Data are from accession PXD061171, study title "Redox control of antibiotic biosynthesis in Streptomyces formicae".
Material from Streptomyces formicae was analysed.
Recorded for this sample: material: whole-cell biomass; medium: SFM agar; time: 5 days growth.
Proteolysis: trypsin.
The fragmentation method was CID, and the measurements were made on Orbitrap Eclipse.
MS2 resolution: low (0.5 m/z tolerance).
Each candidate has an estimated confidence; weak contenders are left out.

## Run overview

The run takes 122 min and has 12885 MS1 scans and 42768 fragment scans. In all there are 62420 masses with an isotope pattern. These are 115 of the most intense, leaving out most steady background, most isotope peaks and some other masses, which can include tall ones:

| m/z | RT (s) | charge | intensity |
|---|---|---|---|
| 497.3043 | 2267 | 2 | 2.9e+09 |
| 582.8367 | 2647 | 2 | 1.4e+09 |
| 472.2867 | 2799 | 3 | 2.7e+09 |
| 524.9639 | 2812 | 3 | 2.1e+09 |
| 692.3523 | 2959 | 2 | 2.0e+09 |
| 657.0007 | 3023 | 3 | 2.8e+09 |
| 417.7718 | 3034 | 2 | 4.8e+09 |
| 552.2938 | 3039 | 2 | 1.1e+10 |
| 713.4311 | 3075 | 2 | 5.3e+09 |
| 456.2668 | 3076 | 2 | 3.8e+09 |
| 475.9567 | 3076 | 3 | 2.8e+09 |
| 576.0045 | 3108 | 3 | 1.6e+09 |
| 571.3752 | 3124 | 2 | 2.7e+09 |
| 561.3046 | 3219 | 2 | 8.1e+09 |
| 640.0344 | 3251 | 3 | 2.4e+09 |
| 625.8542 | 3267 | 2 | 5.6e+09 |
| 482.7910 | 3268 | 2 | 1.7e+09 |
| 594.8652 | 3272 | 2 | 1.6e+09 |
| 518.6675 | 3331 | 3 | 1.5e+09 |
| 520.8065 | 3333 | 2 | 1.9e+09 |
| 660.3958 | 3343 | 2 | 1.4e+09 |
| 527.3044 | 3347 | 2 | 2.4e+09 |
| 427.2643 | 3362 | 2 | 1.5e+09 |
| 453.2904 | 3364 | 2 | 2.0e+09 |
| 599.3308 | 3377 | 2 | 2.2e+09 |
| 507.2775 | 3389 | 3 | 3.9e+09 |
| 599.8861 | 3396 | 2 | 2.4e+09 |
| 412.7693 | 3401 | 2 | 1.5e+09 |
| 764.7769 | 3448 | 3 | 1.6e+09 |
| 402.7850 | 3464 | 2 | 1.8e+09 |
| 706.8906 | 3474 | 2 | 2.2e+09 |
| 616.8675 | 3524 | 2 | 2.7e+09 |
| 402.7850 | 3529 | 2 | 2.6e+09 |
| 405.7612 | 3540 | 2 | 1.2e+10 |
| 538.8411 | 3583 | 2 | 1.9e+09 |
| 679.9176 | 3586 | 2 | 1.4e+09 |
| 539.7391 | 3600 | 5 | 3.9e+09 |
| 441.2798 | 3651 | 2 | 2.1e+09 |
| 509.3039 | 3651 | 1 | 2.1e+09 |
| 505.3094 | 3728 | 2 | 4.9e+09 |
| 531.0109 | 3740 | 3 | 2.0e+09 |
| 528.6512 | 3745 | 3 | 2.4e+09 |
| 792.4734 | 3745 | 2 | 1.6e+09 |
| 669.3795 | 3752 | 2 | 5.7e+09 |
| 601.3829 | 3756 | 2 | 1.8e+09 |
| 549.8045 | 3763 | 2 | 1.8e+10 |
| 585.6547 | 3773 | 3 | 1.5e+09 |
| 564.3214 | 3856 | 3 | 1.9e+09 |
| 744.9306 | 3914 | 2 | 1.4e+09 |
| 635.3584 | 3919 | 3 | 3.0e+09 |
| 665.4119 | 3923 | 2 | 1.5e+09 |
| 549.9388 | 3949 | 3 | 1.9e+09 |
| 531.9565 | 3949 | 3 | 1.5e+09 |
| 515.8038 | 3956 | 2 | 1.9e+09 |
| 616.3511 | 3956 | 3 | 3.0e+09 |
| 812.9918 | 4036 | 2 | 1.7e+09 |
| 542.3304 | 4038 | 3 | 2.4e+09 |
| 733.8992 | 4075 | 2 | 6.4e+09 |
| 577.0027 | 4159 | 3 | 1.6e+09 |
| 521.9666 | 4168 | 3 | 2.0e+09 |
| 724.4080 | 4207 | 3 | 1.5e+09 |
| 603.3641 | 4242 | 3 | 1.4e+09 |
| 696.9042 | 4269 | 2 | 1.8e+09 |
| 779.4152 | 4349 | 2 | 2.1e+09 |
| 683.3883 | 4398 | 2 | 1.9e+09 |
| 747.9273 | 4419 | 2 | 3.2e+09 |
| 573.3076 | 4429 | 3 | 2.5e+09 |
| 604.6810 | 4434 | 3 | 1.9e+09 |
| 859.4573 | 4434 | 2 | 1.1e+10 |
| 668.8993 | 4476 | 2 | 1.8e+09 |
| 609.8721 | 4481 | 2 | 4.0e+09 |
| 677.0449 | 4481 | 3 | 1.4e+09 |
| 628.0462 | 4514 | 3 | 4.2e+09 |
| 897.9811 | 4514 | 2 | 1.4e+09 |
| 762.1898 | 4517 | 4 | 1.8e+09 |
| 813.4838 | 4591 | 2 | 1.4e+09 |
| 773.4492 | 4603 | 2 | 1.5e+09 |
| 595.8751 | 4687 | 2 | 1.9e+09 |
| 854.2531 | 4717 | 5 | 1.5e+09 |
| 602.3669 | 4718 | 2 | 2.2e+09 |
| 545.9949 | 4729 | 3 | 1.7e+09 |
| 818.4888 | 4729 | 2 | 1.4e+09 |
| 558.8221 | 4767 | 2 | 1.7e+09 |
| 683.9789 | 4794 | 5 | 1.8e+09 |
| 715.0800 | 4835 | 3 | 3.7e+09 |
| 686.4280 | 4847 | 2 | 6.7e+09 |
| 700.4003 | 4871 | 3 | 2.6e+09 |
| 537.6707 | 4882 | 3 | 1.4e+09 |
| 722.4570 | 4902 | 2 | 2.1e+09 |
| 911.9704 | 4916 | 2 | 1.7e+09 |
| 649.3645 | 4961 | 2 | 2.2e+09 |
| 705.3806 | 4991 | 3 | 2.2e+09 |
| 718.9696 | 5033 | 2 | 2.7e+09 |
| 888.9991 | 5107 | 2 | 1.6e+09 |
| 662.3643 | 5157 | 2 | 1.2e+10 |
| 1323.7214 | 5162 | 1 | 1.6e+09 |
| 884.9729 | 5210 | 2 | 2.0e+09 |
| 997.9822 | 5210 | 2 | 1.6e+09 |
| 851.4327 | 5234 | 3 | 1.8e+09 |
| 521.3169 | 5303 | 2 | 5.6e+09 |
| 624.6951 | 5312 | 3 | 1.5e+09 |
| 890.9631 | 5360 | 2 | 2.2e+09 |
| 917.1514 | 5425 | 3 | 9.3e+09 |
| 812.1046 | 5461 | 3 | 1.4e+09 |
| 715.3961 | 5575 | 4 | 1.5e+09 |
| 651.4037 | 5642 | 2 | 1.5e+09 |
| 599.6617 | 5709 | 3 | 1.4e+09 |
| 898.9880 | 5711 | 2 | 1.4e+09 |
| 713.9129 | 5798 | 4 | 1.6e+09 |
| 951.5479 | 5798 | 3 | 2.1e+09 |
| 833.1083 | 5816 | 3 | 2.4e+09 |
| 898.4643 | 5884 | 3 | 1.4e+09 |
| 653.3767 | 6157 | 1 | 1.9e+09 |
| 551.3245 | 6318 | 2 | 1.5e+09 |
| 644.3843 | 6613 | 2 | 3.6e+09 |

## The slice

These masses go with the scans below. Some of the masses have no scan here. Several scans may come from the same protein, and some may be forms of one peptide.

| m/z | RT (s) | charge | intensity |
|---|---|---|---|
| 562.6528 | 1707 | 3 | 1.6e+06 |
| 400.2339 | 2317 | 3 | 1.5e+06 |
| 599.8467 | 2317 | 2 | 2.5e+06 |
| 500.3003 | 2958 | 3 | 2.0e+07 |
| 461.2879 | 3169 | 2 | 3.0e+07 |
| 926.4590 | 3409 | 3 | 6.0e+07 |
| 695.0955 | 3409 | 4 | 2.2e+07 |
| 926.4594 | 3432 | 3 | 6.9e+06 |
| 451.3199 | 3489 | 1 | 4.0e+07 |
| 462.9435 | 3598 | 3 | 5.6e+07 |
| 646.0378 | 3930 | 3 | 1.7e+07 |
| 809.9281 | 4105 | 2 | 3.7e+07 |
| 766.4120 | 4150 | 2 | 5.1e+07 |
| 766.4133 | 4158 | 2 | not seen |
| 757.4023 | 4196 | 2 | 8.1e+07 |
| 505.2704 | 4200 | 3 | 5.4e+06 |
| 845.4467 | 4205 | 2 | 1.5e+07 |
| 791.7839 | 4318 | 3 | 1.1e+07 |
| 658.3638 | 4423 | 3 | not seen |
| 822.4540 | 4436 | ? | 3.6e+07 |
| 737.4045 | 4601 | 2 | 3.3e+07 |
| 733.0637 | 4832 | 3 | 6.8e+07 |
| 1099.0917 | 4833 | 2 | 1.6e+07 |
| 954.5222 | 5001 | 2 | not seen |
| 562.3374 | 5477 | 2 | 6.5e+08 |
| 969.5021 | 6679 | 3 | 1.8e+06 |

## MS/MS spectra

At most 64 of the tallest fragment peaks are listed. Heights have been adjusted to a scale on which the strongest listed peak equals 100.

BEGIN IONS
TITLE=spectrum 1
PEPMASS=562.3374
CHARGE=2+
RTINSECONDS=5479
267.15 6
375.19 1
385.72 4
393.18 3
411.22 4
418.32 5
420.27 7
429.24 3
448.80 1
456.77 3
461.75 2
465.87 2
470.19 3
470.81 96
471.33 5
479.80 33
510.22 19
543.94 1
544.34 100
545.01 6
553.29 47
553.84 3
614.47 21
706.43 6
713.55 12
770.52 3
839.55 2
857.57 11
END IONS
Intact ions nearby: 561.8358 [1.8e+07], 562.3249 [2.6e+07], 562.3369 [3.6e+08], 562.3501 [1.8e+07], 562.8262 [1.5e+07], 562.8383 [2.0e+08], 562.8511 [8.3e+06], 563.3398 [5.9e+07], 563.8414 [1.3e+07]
Peaks accounted for:
y2+ 267.15
y4-H2O+ 393.18
y4+ 411.22
b1+ 418.32
y5+ 510.22
parent-H2O++ 553.29
b3+ 614.47
y7+ 706.43
b4+ 713.55
b5+ 770.52
b6-H2O+ 839.55
b6+ 857.57
Hits:
* [TMTpro]-LPVVGSTF, probability 0.99
From: Glutathione hydrolase proenzyme (KY5_6696, A0A291QJS0)

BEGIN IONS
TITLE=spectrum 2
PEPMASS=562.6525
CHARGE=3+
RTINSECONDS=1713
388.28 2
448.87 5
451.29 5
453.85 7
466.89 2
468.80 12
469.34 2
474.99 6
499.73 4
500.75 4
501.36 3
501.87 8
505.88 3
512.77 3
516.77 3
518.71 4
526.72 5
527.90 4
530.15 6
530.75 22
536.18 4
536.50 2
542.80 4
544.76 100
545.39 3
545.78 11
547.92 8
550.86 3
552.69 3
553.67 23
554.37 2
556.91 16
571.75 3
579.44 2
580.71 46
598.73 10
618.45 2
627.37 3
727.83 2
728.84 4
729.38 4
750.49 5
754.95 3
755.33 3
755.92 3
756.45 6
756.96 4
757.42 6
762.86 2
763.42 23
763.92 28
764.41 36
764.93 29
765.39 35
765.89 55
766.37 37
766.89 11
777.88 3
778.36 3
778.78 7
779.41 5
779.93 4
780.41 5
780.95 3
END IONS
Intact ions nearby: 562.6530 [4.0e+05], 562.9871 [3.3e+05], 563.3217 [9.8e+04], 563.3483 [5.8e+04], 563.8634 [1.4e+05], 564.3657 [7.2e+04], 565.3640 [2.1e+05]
Peaks accounted for:
y1+ 451.29
parent-H2O+++ 556.91
y2+ 579.44
y4-NH3+ 763.42
y4+ 780.41
Hits:
* [TMTpro]-RSQTESNQK[TMTpro], probability 0.45
* something unlisted, probability 0.55
From: Glutathione hydrolase proenzyme (KY5_6696, A0A291QJS0), if the peptide is right

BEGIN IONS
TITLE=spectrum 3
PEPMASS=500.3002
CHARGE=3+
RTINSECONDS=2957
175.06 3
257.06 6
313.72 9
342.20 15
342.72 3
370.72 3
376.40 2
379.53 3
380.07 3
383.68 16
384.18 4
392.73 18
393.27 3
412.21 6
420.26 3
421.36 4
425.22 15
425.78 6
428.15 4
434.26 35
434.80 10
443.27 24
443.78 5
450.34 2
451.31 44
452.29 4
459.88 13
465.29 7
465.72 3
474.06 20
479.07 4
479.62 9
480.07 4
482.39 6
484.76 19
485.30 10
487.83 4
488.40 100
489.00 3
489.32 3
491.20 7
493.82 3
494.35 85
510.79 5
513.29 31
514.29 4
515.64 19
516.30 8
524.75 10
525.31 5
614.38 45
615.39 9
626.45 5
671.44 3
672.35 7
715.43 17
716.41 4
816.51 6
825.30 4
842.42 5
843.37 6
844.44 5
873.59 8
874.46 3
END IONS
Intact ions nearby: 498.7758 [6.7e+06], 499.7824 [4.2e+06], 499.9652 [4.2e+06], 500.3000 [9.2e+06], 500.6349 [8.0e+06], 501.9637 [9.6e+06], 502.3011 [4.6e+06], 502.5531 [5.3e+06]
Peaks accounted for:
b3++ 313.72
b4++ 342.20
b5-H2O++ 383.68
b5++ 392.73
b6-H2O++ or y1-NH3+ 434.26
b6++ 443.27
y1+ 451.31
y1+ isotope 452.29
y6-H2O++ 484.76
a2+ 485.30
y6++ 493.82
b2+ 513.29
b2+ isotope 514.29
b7++ 524.75
y2+ 614.38
y2+ isotope 615.39
b3+ 626.45
y3+ 715.43
y3+ isotope 716.41
y4+ 816.51
y5+ 873.59
y5+ isotope 874.46
Hits:
* [TMTpro]-AHLGTTYK[TMTpro], probability 0.99
From: Ig-like domain repeat protein (KY5_3740, A0A291QB17)

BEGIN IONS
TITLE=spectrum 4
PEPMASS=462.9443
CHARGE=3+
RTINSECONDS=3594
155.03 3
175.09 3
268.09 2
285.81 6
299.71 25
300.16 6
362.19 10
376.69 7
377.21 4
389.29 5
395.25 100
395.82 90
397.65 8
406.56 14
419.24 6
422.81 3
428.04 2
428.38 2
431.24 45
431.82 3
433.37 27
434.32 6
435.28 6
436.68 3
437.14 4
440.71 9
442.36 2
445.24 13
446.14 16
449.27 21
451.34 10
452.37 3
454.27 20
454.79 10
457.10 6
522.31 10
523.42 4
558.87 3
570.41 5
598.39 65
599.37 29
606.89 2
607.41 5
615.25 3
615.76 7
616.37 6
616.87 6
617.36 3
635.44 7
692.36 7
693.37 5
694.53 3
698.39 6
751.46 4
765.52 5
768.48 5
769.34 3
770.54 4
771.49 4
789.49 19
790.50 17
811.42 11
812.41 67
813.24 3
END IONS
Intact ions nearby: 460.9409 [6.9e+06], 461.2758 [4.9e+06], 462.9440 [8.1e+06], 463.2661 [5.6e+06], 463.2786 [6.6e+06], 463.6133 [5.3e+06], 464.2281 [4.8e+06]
Peaks accounted for:
y1+ 175.09
b3++ 299.71
b1+ 362.19
y7++ 395.25
a2+ or b6++ 433.37
y3+ 451.34
y3+ isotope 452.37
y4+ 522.31
y4+ isotope 523.42
a3+ 570.41
b3+ 598.39
b3+ isotope 599.37
b9++ 606.89
y5+ 635.44
y6+ 692.36
y7+ 789.49
Hits:
* [TMTpro]-GVHPGLAYLR, probability 0.99
From: Putative 6-phospho-beta-glucosidase (KY5_7006, A0A291QKL9)

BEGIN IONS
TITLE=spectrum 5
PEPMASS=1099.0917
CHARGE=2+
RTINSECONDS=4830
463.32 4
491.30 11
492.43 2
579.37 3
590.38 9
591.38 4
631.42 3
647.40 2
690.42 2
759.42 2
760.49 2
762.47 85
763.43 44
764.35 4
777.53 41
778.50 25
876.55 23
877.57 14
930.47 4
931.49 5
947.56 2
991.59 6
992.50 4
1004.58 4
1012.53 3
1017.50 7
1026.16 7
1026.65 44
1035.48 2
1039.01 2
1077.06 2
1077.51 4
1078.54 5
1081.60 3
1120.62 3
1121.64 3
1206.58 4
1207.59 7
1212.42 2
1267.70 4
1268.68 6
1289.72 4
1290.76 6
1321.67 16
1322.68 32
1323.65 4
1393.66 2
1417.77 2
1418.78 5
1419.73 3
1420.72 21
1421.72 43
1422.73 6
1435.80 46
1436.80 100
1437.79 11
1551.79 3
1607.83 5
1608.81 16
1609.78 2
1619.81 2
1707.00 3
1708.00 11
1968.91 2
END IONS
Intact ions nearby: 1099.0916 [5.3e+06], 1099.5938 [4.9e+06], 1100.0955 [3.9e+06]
Peaks accounted for:
a1+ 463.32
b1+ 491.30
b1+ isotope 492.43
y2+ 579.37
b2+ 590.38
b2+ isotope 591.38
b3+ 647.40
y4-H2O+ 759.42
b4+ 762.47
b4+ isotope 763.43
y4+ 777.53
y4+ isotope 778.50
y5+ 876.55
y5+ isotope 877.57
b6+ 930.47
y6+ 991.59
y6+ isotope 992.50
b13++ 1026.16
b7+ 1077.51
y7+ 1120.62
b8+ 1206.58
y8+ 1267.70
b9+ 1321.67
y10-H2O+ 1417.77
y10-NH3+ 1418.78
y10-NH3+ isotope 1419.73
b10+ 1420.72
y10+ 1435.80
y12+ 1607.83
y13+ 1707.00
Hits:
* [TMTpro]-WVGDPAFEDVPTK[TMTpro]Q, probability 0.99
From: Glutathione hydrolase proenzyme (KY5_6696, A0A291QJS0)

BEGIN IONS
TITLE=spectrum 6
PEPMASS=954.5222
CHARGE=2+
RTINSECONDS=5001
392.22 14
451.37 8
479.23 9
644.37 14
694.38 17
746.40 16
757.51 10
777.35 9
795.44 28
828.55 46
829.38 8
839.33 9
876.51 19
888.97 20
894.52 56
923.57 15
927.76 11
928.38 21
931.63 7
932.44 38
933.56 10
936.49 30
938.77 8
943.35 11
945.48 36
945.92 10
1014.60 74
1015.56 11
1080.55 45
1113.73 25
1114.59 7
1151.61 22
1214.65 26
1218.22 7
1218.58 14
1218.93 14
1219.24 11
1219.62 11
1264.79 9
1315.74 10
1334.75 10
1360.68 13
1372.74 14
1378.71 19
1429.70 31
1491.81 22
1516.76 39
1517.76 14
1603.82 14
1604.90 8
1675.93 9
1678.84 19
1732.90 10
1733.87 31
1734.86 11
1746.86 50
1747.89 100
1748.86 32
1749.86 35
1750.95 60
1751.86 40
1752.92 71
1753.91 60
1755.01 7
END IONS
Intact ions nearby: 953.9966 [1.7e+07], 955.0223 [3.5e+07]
Peaks accounted for:
b1+ 392.22
a2+ 451.37
b2+ 479.23
y5+ 644.37
b5+ 694.38
y6+ 757.51
b6-H2O+ 777.35
b6+ 795.44
y7+ 828.55
y7+ isotope 829.38
b7-H2O+ 876.51
b7+ 894.52
a8+ 923.57
parent-H2O++ 945.48
y9+ 1014.60
y9+ isotope 1015.56
b9+ 1080.55
y10+ 1113.73
y10+ isotope 1114.59
b10+ 1151.61
y11+ 1214.65
b11+ 1264.79
y12+ 1315.74
b12-H2O+ 1360.68
y13+ 1372.74
b12+ 1378.71
y14+ 1429.70
b13+ 1491.81
y15+ 1516.76
y15+ isotope 1517.76
b14+ 1604.90
b15+ 1733.87
b15+ isotope 1734.86
Hits:
* [TMTpro]-SSGGTTVGEALNILER, probability 0.99
From: Glutathione hydrolase proenzyme (KY5_6696, A0A291QJS0)

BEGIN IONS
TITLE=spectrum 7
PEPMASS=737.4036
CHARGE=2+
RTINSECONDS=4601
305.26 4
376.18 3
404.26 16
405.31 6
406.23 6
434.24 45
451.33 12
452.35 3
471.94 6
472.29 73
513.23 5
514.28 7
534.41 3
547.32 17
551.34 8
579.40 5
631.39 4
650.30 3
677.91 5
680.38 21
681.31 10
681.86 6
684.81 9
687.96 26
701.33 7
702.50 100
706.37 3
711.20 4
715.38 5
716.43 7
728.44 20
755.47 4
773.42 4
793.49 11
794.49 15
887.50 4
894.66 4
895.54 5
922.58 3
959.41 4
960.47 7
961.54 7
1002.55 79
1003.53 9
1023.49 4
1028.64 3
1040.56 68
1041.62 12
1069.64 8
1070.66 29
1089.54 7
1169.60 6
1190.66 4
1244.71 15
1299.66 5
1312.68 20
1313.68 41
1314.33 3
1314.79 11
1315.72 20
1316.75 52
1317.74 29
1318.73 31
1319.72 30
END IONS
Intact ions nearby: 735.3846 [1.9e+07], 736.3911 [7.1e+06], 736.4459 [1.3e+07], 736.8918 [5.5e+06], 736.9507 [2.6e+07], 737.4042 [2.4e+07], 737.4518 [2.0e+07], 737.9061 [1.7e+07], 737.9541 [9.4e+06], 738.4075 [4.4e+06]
Peaks accounted for:
b1+ 434.24
y4+ 472.29
b2-H2O+ 513.23
b4+ 701.33
parent-H2O++ 728.44
y6-H2O+ 755.47
y6+ 773.42
b5+ 887.50
b6+ 1002.55
b6+ isotope 1003.53
y9-NH3+ 1023.49
y9+ 1040.56
y9+ isotope 1041.62
b7+ 1089.54
b9+ 1299.66
Hits:
* [TMTpro]-EPGLWDSPLR, probability 0.99
From: Glutathione hydrolase proenzyme (KY5_6696, A0A291QJS0)

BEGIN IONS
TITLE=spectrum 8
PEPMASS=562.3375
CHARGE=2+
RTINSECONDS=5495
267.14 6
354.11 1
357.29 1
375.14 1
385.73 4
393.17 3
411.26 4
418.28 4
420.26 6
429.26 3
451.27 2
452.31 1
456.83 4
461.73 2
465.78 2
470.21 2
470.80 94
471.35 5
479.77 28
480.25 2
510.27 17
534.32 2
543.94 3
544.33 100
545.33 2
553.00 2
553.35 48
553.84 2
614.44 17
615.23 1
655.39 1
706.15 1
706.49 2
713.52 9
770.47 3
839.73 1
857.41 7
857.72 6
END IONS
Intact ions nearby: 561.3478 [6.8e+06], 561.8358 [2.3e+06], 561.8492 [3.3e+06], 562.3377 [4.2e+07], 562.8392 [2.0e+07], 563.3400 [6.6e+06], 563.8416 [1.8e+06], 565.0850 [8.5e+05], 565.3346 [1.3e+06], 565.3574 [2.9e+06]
Same precursor as scan 1 and at about the same time. Shared peaks include that scan's b3+, b4+, b5+, b6+, y2+, y4+, y5+ and y7+.
Peaks accounted for:
y2+ 267.14
y4-H2O+ 393.17
y4+ 411.26
b1+ 418.28
y5+ 510.27
parent-H2O++ 553.35
b3+ 614.44
y7+ 706.49
b4+ 713.52
b5+ 770.47
b6+ 857.41
Hits:
* [TMTpro]-LPVVGSTF, probability 0.99
From: Glutathione hydrolase proenzyme (KY5_6696, A0A291QJS0)

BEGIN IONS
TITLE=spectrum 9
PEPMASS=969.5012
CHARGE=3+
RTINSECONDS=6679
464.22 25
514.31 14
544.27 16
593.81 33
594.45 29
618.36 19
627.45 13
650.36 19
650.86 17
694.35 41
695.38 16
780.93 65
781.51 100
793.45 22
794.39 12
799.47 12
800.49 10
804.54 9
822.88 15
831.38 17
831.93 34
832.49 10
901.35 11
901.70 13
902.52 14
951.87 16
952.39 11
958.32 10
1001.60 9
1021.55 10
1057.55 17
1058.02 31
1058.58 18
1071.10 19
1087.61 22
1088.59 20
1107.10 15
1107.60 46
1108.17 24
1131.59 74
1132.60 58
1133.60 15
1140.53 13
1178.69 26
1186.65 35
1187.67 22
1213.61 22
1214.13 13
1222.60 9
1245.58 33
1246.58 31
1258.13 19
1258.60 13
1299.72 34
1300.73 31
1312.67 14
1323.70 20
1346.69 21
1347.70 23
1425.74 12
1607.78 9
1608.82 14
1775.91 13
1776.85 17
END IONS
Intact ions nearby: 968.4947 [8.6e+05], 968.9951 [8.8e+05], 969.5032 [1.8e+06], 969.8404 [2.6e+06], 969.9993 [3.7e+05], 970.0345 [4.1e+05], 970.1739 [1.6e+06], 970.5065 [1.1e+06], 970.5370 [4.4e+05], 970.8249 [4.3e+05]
Peaks accounted for:
y4+ 464.22
b8++ 593.81
b3+ 618.36
y6+ 694.35
y6+ isotope 695.38
b11++ 780.93
y7+ 793.45
y7+ isotope 794.39
y15++ 804.54
b12++ 831.93
b17++ 1058.02
b7+ 1087.61
b18++ 1107.10
y11+ 1131.59
y11+ isotope 1132.60
b8+ 1186.65
b8+ isotope 1187.67
y12+ 1245.58
y12+ isotope 1246.58
b21++ 1258.13
b9+ 1299.72
b9+ isotope 1300.73
y13+ 1346.69
y15+ 1607.78
b13+ 1775.91
b13+ isotope 1776.85
Hits:
* [TMTpro]-ELAPDAWVINFTNPAGLVTEAMSR, probability 0.90
From: Putative 6-phospho-beta-glucosidase (KY5_7006, A0A291QKL9)

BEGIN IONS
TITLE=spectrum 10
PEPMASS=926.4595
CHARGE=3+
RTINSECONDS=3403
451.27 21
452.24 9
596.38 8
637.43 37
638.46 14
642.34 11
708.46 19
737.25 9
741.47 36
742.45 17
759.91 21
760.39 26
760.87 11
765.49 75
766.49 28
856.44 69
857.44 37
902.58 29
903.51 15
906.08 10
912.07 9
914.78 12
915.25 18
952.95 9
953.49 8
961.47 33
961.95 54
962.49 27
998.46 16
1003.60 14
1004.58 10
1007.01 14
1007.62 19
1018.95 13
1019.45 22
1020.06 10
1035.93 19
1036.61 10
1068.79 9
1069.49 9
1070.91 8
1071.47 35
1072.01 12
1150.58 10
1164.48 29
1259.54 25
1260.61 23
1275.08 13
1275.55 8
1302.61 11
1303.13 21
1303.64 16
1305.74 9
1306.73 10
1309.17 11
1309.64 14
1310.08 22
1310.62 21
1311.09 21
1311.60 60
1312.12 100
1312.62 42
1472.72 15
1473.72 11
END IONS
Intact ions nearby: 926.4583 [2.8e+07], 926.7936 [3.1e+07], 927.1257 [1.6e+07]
Peaks accounted for:
y1+ or a2+ 451.27
y8++ 596.38
y2+ 637.43
y2+ isotope 638.46
b3+ 642.34
y3+ 708.46
b4+ 741.47
b4+ isotope 742.45
y11++ 760.39
y4+ 765.49
y4+ isotope 766.49
b5+ 856.44
b5+ isotope 857.44
y5+ 902.58
y5+ isotope 903.51
y16++ 961.95
y6+ 1003.60
y6+ isotope 1004.58
b17++ 1007.01
y17++ 1018.95
y18++ 1068.79
b8-H2O+ 1069.49
b19++ 1071.47
b10+ 1259.54
b10+ isotope 1260.61
y9+ 1305.74
b12+ 1472.72
b12+ isotope 1473.72
Hits:
* [TMTpro]-SSYVN[Deamidated]GSSGDNVNSTTHGAWK[TMTpro], probability 0.98
From: Ig-like domain repeat protein (KY5_3740, A0A291QB17)

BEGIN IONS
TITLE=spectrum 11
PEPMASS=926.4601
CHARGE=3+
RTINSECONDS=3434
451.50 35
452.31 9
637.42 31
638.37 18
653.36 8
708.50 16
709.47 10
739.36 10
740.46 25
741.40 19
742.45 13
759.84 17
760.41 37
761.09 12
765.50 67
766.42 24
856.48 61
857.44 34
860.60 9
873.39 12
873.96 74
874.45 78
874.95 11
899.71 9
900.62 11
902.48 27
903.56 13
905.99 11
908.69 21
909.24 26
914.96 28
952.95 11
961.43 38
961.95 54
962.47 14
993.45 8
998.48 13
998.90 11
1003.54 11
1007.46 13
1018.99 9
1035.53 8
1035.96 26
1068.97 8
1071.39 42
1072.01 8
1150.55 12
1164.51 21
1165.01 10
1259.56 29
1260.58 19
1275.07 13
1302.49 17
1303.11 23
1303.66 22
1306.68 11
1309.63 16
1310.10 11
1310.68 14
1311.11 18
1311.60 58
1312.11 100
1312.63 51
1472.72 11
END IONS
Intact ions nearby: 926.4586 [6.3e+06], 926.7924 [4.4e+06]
Same precursor as scan 10. Recurring here: scan 10's y2+, y3+, y4+, y5+, y6+, y16++, y17++ and y18++.
Peaks accounted for:
y1+ or a2+ 451.50
y2+ 637.42
y9++ 653.36
y3+ 708.50
y11++ 759.84
y4+ 765.50
y4+ isotope 766.42
b5+ 856.48
b5+ isotope 857.44
y5+ 902.48
y5+ isotope 903.56
y16++ 961.95
y6+ 1003.54
b17++ 1007.46
y17++ 1018.99
b18++ 1035.96
y18++ 1068.97
b19++ 1071.39
y19++ 1150.55
b20++ 1164.51
b10+ 1259.56
b10+ isotope 1260.58
b12+ 1472.72
Hits:
* [TMTpro]-SSYVN[Deamidated]GSSGDNVNSTTHGAWK[TMTpro], probability 0.95
From: Ig-like domain repeat protein (KY5_3740, A0A291QB17)

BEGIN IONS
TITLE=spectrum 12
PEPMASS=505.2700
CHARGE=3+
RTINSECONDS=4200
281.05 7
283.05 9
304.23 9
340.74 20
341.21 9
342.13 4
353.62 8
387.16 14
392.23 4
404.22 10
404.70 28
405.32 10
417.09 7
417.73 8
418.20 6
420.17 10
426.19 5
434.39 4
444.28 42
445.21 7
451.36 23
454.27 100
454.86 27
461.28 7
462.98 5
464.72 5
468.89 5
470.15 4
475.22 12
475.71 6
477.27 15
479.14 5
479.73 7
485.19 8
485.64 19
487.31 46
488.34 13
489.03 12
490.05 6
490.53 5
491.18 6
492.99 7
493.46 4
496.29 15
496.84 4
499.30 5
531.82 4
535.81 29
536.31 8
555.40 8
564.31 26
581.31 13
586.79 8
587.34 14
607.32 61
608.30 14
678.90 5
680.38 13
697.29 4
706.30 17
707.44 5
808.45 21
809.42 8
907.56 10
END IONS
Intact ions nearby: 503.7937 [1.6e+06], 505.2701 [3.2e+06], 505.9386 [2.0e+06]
Peaks accounted for:
y5++ 304.23
y6++ 353.62
y3+ 387.16
y7++ 417.73
y4-H2O+ 426.19
y4+ 444.28
b5++ 454.27
y9++ 531.82
b6++ 535.81
b7-H2O++ 555.40
b7++ 564.31
b2+ 581.31
y5+ 607.32
y5+ isotope 608.30
b3+ 680.38
y6+ 706.30
y6+ isotope 707.44
b4+ 808.45
b4+ isotope 809.42
b5+ 907.56
Hits:
* [TMTpro]-FEVQVYGPDR, probability 0.99
From: Ig-like domain repeat protein (KY5_3740, A0A291QB17)

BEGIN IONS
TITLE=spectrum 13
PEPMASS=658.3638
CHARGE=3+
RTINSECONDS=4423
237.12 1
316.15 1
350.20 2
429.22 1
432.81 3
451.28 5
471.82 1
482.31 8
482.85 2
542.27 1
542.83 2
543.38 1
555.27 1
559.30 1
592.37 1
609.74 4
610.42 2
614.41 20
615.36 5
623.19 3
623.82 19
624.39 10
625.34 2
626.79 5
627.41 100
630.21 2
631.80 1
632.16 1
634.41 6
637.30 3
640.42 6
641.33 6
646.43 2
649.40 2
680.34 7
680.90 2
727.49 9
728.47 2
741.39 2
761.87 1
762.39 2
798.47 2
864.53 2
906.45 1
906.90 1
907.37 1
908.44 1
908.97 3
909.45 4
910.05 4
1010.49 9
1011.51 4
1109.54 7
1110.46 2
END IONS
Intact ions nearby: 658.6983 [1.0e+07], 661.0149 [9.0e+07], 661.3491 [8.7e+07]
Peaks accounted for:
y4++ 432.81
y1+ 451.28
y5++ 482.31
y2+ 614.41
y2+ isotope 615.36
b8++ 623.82
b9++ 680.34
y3+ 727.49
y3+ isotope 728.47
b3+ 741.39
b6+ 1010.49
b6+ isotope 1011.51
b7+ 1109.54
b7+ isotope 1110.46
Hits:
* [TMTpro]-SWYGPDVHIYK[TMTpro], probability 0.99
From: Ig-like domain repeat protein (KY5_3740, A0A291QB17)

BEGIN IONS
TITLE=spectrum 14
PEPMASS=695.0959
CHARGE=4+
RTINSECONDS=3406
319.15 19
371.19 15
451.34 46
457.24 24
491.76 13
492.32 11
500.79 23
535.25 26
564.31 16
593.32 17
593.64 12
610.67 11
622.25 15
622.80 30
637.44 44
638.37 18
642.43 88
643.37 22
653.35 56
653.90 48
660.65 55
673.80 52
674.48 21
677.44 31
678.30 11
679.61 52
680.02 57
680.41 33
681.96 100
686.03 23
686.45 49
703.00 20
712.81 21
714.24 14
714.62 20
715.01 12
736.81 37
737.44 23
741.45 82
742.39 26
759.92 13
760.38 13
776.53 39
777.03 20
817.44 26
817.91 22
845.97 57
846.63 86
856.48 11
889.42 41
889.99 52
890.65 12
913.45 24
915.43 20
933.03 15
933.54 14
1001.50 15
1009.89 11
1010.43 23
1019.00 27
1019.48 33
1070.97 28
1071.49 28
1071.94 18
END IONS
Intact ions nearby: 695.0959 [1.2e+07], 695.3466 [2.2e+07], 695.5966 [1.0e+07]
The same neutral mass as scan 10, at another charge and at about the same time. Shared peaks include scan 10's b3+, b4+, b5+, y2+ and y11++.
Peaks accounted for:
y1+ 451.34
y14+++ 593.64
y2+ 637.44
y2+ isotope 638.37
b3+ 642.43
b3+ isotope 643.37
y9++ 653.35
y17+++ 680.02
y10++ 703.00
b12++ 736.81
b4+ 741.45
b4+ isotope 742.39
y11++ 760.38
y12++ 817.44
y13++ 845.97
b5+ 856.48
y14++ 889.42
b6+ 913.45
y15++ 933.03
y17++ 1019.48
b19++ 1070.97
Hits:
* [TMTpro]-SSYVN[Deamidated]GSSGDNVNSTTHGAWK[TMTpro], probability 0.95
From: Ig-like domain repeat protein (KY5_3740, A0A291QB17)

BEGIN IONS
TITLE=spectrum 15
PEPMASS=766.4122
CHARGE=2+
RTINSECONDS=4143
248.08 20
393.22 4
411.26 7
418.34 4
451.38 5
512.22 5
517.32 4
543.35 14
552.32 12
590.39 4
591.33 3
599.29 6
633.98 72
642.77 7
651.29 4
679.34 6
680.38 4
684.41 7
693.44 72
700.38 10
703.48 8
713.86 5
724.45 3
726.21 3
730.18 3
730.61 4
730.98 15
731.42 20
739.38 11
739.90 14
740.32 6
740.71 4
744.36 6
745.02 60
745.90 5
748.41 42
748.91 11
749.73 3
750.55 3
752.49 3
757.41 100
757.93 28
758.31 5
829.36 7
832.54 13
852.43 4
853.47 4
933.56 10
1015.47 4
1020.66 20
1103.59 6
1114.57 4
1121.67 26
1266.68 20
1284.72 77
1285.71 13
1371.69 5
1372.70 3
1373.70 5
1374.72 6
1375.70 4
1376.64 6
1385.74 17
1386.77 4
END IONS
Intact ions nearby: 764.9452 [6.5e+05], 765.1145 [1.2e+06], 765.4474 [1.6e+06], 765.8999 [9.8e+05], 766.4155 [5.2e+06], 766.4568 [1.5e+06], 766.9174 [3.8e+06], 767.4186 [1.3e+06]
Peaks accounted for:
y2+ 248.08
y3-H2O+ 393.22
y3+ 411.26
b1+ 418.34
y4+ 512.22
b2+ 517.32
y5+ 599.29
y6+ 700.38
b4+ 703.48
parent-H2O++ 757.41
y7+ 829.36
b5+ 832.54
b6+ 933.56
y9+ 1015.47
b7+ 1020.66
b8-H2O+ 1103.59
y10+ 1114.57
b8+ 1121.67
b9-H2O+ 1266.68
b9+ 1284.72
b9+ isotope 1285.71
b10+ 1385.74
b10+ isotope 1386.77
Hits:
* [TMTpro]-IVSVETSTYTQ, probability 0.99
From: Ig-like domain repeat protein (KY5_3740, A0A291QB17)

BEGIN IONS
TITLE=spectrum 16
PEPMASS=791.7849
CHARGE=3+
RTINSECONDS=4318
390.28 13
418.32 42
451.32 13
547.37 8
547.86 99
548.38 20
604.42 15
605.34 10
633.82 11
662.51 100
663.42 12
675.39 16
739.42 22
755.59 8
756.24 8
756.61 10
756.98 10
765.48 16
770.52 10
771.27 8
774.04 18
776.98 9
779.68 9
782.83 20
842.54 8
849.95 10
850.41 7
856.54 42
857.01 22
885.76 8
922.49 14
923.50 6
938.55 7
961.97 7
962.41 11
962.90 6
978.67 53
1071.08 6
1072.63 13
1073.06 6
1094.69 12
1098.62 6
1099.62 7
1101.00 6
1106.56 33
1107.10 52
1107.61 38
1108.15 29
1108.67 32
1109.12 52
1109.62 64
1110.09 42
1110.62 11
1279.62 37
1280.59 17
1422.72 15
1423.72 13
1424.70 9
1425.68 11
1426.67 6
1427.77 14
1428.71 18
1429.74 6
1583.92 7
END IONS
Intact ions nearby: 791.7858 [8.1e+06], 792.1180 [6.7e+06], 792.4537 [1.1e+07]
Peaks accounted for:
a1+ 390.28
b1+ 418.32
y1+ 451.32
y2-H2O+ 547.37
y4++ 547.86
b2+ 604.42
y6++ 633.82
y3+ or y7++ 662.51
b3+ 675.39
y10++ 849.95
b10++ 856.54
y11++ 885.76
b12++ 962.41
y12++ 978.67
y4+ 1094.69
b7+ 1107.61
b9+ 1279.62
b9+ isotope 1280.59
y9+ 1583.92
Hits:
* [TMTpro]-IWADPYGGDK[TMTpro]PNK[TMTpro], probability 0.99
From: Ig-like domain repeat protein (KY5_3740, A0A291QB17)

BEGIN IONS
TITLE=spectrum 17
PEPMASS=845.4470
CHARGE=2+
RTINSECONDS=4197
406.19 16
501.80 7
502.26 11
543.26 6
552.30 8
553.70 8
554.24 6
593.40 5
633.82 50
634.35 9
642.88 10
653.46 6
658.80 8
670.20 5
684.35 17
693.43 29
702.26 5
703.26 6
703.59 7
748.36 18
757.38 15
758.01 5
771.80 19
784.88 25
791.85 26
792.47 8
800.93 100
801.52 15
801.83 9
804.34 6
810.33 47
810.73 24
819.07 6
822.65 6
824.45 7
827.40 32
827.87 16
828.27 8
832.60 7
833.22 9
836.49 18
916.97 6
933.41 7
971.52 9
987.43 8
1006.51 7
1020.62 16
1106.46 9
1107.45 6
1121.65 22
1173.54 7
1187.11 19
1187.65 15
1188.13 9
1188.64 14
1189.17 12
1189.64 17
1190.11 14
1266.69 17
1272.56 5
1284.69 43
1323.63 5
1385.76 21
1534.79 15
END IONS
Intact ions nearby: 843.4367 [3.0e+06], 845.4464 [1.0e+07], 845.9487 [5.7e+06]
Relative to scan 15, this peptide measures about 158.07 Da heavier. Shared peaks include that scan's b4+, b5+, b7+, b8+, b9+ and b10+. Moved by the same mass: scan 15's y2+ to 406.19 (y4+ here), y4+ to 670.20 (y6+ here), y5+ to 757.38 (y7+ here), y7+ to 987.43 (y9+ here), y9+ to 1173.54 (y11+ here).
Peaks accounted for:
y4+ 406.19
y5-NH3+ 552.30
y6+ 670.20
b4+ 703.59
y7+ 757.38
b5+ 832.60
parent-H2O++ 836.49
y9+ 987.43
b7+ 1020.62
b8+ 1121.65
y11+ 1173.54
b9-H2O+ 1266.69
y12+ 1272.56
b9+ 1284.69
b10+ 1385.76
Hits:
* [TMTpro]-IVSVETSTYTQSA, probability 0.99
From: Ig-like domain repeat protein (KY5_3740, A0A291QB17)

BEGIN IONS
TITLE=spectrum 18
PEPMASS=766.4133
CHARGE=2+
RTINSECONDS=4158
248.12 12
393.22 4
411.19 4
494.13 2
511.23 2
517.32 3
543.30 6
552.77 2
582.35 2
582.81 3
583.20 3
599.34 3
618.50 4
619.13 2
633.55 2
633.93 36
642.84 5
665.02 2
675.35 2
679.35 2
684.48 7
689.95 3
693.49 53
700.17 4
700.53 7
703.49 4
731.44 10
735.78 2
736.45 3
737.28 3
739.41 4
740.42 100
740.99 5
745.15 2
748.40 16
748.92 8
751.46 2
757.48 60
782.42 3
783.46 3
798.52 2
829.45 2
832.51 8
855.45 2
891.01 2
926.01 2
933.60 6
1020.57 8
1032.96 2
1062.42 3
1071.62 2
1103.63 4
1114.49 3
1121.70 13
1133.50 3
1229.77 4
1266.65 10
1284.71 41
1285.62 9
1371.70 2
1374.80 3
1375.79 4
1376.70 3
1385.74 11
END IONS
Same precursor as scan 15 and at about the same time. Recurring here: that scan's b8+, b9+, b10+, y2+, y3+, y5+, y7+ and y10+.
Peaks accounted for:
y2+ 248.12
y3-H2O+ 393.22
y3+ 411.19
b2+ 517.32
y5-NH3+ 582.35
y5+ 599.34
b4+ 703.49
parent-H2O++ 757.48
y7+ 829.45
b5+ 832.51
b6+ 933.60
b7+ 1020.57
b8-H2O+ 1103.63
y10+ 1114.49
b8+ 1121.70
b9-H2O+ 1266.65
b9+ 1284.71
b9+ isotope 1285.62
b10+ 1385.74
Hits:
* [TMTpro]-IVSVETSTYTQ, probability 0.99
From: Ig-like domain repeat protein (KY5_3740, A0A291QB17)

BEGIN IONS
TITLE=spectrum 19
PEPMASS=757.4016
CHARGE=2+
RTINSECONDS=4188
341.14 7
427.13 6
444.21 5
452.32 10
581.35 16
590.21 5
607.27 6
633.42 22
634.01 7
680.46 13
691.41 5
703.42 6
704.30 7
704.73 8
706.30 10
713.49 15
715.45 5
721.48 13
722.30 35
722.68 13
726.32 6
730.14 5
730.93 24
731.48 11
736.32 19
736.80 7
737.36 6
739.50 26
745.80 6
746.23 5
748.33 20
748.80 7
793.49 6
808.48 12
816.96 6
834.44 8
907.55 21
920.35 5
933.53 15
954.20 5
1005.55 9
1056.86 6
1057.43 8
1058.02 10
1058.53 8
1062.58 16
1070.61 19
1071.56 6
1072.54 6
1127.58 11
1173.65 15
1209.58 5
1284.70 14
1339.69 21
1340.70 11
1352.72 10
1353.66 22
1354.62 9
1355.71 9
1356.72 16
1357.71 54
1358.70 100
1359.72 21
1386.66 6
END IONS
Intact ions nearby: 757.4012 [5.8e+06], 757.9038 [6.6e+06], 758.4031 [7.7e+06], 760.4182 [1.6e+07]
Same neutral mass as scan 12, at another charge and at about the same time. Shared peaks include that scan's b2+, b3+, b4+, b5+, y4+, y5+ and y6+.
Peaks accounted for:
y4-NH3+ 427.13
y4+ 444.21
b1+ 452.32
b2+ 581.35
y5-NH3+ 590.21
y5+ 607.27
b3+ 680.46
y6+ 706.30
parent-H2O++ 748.33
b4+ 808.48
y7+ 834.44
b5+ 907.55
y8+ 933.53
y9+ 1062.58
b6+ 1070.61
b6+ isotope 1071.56
b7+ 1127.58
b9+ 1339.69
b9+ isotope 1340.70
Hits:
* [TMTpro]-FEVQVYGPDR, probability 0.99
From: Ig-like domain repeat protein (KY5_3740, A0A291QB17)

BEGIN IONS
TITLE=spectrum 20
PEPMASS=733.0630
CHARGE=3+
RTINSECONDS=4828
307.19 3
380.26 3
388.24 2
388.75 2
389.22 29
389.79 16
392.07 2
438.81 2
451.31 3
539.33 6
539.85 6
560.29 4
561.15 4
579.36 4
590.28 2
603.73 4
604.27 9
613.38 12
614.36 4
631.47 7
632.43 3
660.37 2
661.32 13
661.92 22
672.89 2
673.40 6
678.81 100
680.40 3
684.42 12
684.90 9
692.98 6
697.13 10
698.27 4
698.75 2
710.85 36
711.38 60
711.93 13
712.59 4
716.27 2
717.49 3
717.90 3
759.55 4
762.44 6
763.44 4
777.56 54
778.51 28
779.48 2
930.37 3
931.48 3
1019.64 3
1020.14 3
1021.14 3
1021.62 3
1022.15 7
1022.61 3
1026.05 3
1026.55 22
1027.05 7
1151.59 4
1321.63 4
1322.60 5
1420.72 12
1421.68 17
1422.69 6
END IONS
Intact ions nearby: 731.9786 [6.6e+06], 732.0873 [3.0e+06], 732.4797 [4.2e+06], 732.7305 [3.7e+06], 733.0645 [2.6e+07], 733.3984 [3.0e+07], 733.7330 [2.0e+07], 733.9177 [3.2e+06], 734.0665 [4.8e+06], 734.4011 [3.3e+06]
The same neutral mass as scan 5, in a different charge state and at about the same time. Shared peaks include scan 5's b2+, b4+, b6+, b9+, b10+, b13++, y2+ and y4+.
Peaks accounted for:
y4++ 389.22
b7++ 539.33
y2+ 579.36
b2+ 590.28
b8++ 604.27
y3+ 680.40
b10++ 710.85
b4+ 762.44
y4+ 777.56
y4+ isotope 778.51
b6+ 930.37
b13++ 1026.55
b9+ 1321.63
b10+ 1420.72
Hits:
* [TMTpro]-WVGDPAFEDVPTK[TMTpro]Q, probability 0.99
From: Glutathione hydrolase proenzyme (KY5_6696, A0A291QJS0)

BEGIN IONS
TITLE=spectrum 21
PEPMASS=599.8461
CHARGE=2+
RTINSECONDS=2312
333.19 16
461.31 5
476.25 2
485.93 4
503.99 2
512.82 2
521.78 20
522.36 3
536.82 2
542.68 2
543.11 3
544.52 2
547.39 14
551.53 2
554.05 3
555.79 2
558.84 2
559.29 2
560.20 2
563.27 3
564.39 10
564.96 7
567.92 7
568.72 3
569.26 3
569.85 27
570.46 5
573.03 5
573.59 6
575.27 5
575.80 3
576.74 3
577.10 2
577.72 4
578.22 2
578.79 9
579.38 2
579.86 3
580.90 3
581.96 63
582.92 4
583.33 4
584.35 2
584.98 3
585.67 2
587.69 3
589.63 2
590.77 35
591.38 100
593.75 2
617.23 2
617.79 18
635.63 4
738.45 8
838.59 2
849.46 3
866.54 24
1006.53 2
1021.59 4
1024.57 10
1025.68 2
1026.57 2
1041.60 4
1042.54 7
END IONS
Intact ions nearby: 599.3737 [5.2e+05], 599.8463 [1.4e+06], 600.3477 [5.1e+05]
Peaks accounted for:
y3+ 333.19
b1+ 461.31
y5+ 575.27
parent-H2O++ 590.77
y6+ 738.45
b4-NH3+ 849.46
b4+ 866.54
b6-H2O+ 1006.53
b6+ 1024.57
b6+ isotope 1025.68
Hits:
* [TMTpro]-RYIEASR, probability 0.85
* something unlisted, probability 0.15
From: Glutathione hydrolase proenzyme (KY5_6696, A0A291QJS0)

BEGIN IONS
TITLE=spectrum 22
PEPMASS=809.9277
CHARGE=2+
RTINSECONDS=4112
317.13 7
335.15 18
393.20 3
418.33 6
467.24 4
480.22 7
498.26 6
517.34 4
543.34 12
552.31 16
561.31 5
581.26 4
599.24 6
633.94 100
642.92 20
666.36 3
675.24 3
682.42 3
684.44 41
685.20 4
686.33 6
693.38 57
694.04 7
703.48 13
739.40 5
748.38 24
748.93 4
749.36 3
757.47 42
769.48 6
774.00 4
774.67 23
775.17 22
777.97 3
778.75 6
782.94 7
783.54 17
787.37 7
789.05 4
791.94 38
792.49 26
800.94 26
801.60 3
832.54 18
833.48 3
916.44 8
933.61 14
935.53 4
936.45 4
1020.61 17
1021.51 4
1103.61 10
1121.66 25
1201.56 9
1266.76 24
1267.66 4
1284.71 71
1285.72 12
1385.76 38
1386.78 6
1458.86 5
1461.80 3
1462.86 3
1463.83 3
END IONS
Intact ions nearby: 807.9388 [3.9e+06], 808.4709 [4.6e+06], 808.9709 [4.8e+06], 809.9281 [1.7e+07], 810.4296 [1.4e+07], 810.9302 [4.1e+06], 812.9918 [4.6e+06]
Against scan 17, this peptide measures about 71.04 Da lighter. Shared peaks include scan 17's b4+, b5+, b7+, b8+, b9+ and b10+. Shifted by that mass: scan 17's y4+ to 335.15 (y3+ here), y6+ to 599.24 (y5+ here), y7+ to 686.33 (y6+ here), y9+ to 916.44 (y8+ here), y12+ to 1201.56 (y11+ here).
Peaks accounted for:
y3-H2O+ 317.13
y3+ 335.15
b1+ 418.33
y4-H2O+ 480.22
y4+ 498.26
b2+ 517.34
y5-H2O+ 581.26
y5+ 599.24
y6+ 686.33
b4+ 703.48
y7-H2O+ 769.48
y7+ 787.37
parent-H2O++ 800.94
b5+ 832.54
b5+ isotope 833.48
y8+ 916.44
b6+ 933.61
b7+ 1020.61
b7+ isotope 1021.51
b8-H2O+ 1103.61
b8+ 1121.66
y11+ 1201.56
b9-H2O+ 1266.76
b9-H2O+ isotope 1267.66
b9+ 1284.71
b9+ isotope 1285.72
b10+ 1385.76
b10+ isotope 1386.78
Hits:
* [TMTpro]-IVSVETSTYTQS, probability 0.99
From: Ig-like domain repeat protein (KY5_3740, A0A291QB17)

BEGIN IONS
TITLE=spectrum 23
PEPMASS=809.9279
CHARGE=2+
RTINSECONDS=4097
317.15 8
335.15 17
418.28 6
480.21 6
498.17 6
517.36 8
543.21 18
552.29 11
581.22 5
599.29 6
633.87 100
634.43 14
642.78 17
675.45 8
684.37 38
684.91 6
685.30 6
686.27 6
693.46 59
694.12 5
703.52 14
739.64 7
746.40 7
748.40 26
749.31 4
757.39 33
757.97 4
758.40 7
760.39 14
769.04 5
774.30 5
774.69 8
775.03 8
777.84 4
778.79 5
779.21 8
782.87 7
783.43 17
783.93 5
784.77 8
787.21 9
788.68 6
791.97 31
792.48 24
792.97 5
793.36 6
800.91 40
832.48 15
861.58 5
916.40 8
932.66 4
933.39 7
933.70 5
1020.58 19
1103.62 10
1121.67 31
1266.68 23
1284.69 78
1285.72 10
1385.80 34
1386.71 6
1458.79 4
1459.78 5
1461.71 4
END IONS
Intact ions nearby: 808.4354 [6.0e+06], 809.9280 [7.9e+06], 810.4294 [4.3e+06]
Same precursor as scan 22 and at about the same time. The peaks in common include that scan's b9+, b10+, y3+, y4+, y5+, y6+, y7+ and y8+.
Peaks accounted for:
y3-H2O+ 317.15
y3+ 335.15
b1+ 418.28
y4-H2O+ 480.21
y4+ 498.17
b2+ 517.36
y5-H2O+ 581.22
y5+ 599.29
a4+ 675.45
y6+ 686.27
b4+ 703.52
y7+ 787.21
parent-H2O++ 800.91
b5+ 832.48
y8+ 916.40
b6+ 933.70
b7+ 1020.58
b8-H2O+ 1103.62
b8+ 1121.67
b9-H2O+ 1266.68
b9+ 1284.69
b9+ isotope 1285.72
b10+ 1385.80
b10+ isotope 1386.71
Hits:
* [TMTpro]-IVSVETSTYTQS, probability 0.99
From: Ig-like domain repeat protein (KY5_3740, A0A291QB17)

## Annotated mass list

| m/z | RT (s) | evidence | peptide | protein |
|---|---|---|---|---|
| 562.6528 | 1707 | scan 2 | [TMTpro]-RSQTESNQK[TMTpro] (only a guess) | Glutathione hydrolase proenzyme (A0A291QJS0), if the peptide is right |
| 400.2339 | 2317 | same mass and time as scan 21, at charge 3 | [TMTpro]-RYIEASR | Glutathione hydrolase proenzyme (A0A291QJS0) |
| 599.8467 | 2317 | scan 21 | [TMTpro]-RYIEASR | Glutathione hydrolase proenzyme (A0A291QJS0) |
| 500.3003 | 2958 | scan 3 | [TMTpro]-AHLGTTYK[TMTpro] | Ig-like domain repeat protein (A0A291QB17) |
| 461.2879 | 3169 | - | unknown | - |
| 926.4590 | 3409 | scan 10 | [TMTpro]-SSYVN[Deamidated]GSSGDNVNSTTHGAWK[TMTpro] | Ig-like domain repeat protein (A0A291QB17) |
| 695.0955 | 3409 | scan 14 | [TMTpro]-SSYVN[Deamidated]GSSGDNVNSTTHGAWK[TMTpro] | Ig-like domain repeat protein (A0A291QB17) |
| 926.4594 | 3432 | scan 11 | [TMTpro]-SSYVN[Deamidated]GSSGDNVNSTTHGAWK[TMTpro] | Ig-like domain repeat protein (A0A291QB17) |
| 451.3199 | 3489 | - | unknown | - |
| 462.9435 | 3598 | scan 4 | [TMTpro]-GVHPGLAYLR | Putative 6-phospho-beta-glucosidase (A0A291QKL9) |
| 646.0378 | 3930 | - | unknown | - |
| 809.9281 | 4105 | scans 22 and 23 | [TMTpro]-IVSVETSTYTQS | Ig-like domain repeat protein (A0A291QB17) |
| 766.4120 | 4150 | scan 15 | [TMTpro]-IVSVETSTYTQ | Ig-like domain repeat protein (A0A291QB17) |
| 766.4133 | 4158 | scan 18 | [TMTpro]-IVSVETSTYTQ | Ig-like domain repeat protein (A0A291QB17) |
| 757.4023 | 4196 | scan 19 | [TMTpro]-FEVQVYGPDR | Ig-like domain repeat protein (A0A291QB17) |
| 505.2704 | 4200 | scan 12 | [TMTpro]-FEVQVYGPDR | Ig-like domain repeat protein (A0A291QB17) |
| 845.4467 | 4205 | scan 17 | [TMTpro]-IVSVETSTYTQSA | Ig-like domain repeat protein (A0A291QB17) |
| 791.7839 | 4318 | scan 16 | [TMTpro]-IWADPYGGDK[TMTpro]PNK[TMTpro] | Ig-like domain repeat protein (A0A291QB17) |
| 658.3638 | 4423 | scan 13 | [TMTpro]-SWYGPDVHIYK[TMTpro] | Ig-like domain repeat protein (A0A291QB17) |
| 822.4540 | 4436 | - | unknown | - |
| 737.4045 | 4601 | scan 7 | [TMTpro]-EPGLWDSPLR | Glutathione hydrolase proenzyme (A0A291QJS0) |
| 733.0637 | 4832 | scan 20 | [TMTpro]-WVGDPAFEDVPTK[TMTpro]Q | Glutathione hydrolase proenzyme (A0A291QJS0) |
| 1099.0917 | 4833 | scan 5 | [TMTpro]-WVGDPAFEDVPTK[TMTpro]Q | Glutathione hydrolase proenzyme (A0A291QJS0) |
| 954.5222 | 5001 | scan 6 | [TMTpro]-SSGGTTVGEALNILER | Glutathione hydrolase proenzyme (A0A291QJS0) |
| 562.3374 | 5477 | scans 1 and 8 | [TMTpro]-LPVVGSTF | Glutathione hydrolase proenzyme (A0A291QJS0) |
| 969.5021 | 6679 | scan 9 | [TMTpro]-ELAPDAWVINFTNPAGLVTEAMSR | Putative 6-phospho-beta-glucosidase (A0A291QKL9) |

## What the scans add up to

- Scans 1, 5, 6, 7, 8, 20 and 21: 5 peptides of Glutathione hydrolase proenzyme (KY5_6696, A0A291QJS0). These scans cover residues 197-204, 287-302, 316-322, 331-344 and 524-533 of its 584 residues. Scan 2 may belong here too.
- Scans 3, 10, 11, 12, 13, 14, 15, 16, 17, 18, 19, 22 and 23: 8 peptides of Ig-like domain repeat protein (KY5_3740, A0A291QB17). These scans cover residues 105-117, 280-290, 473-480, 486-498, 591-600 and 636-656 of its 662 residues.
- Scans 4 and 9: 2 peptides of Putative 6-phospho-beta-glucosidase (KY5_7006, A0A291QKL9). These scans cover residues 132-155 and 437-446 of its 446 residues.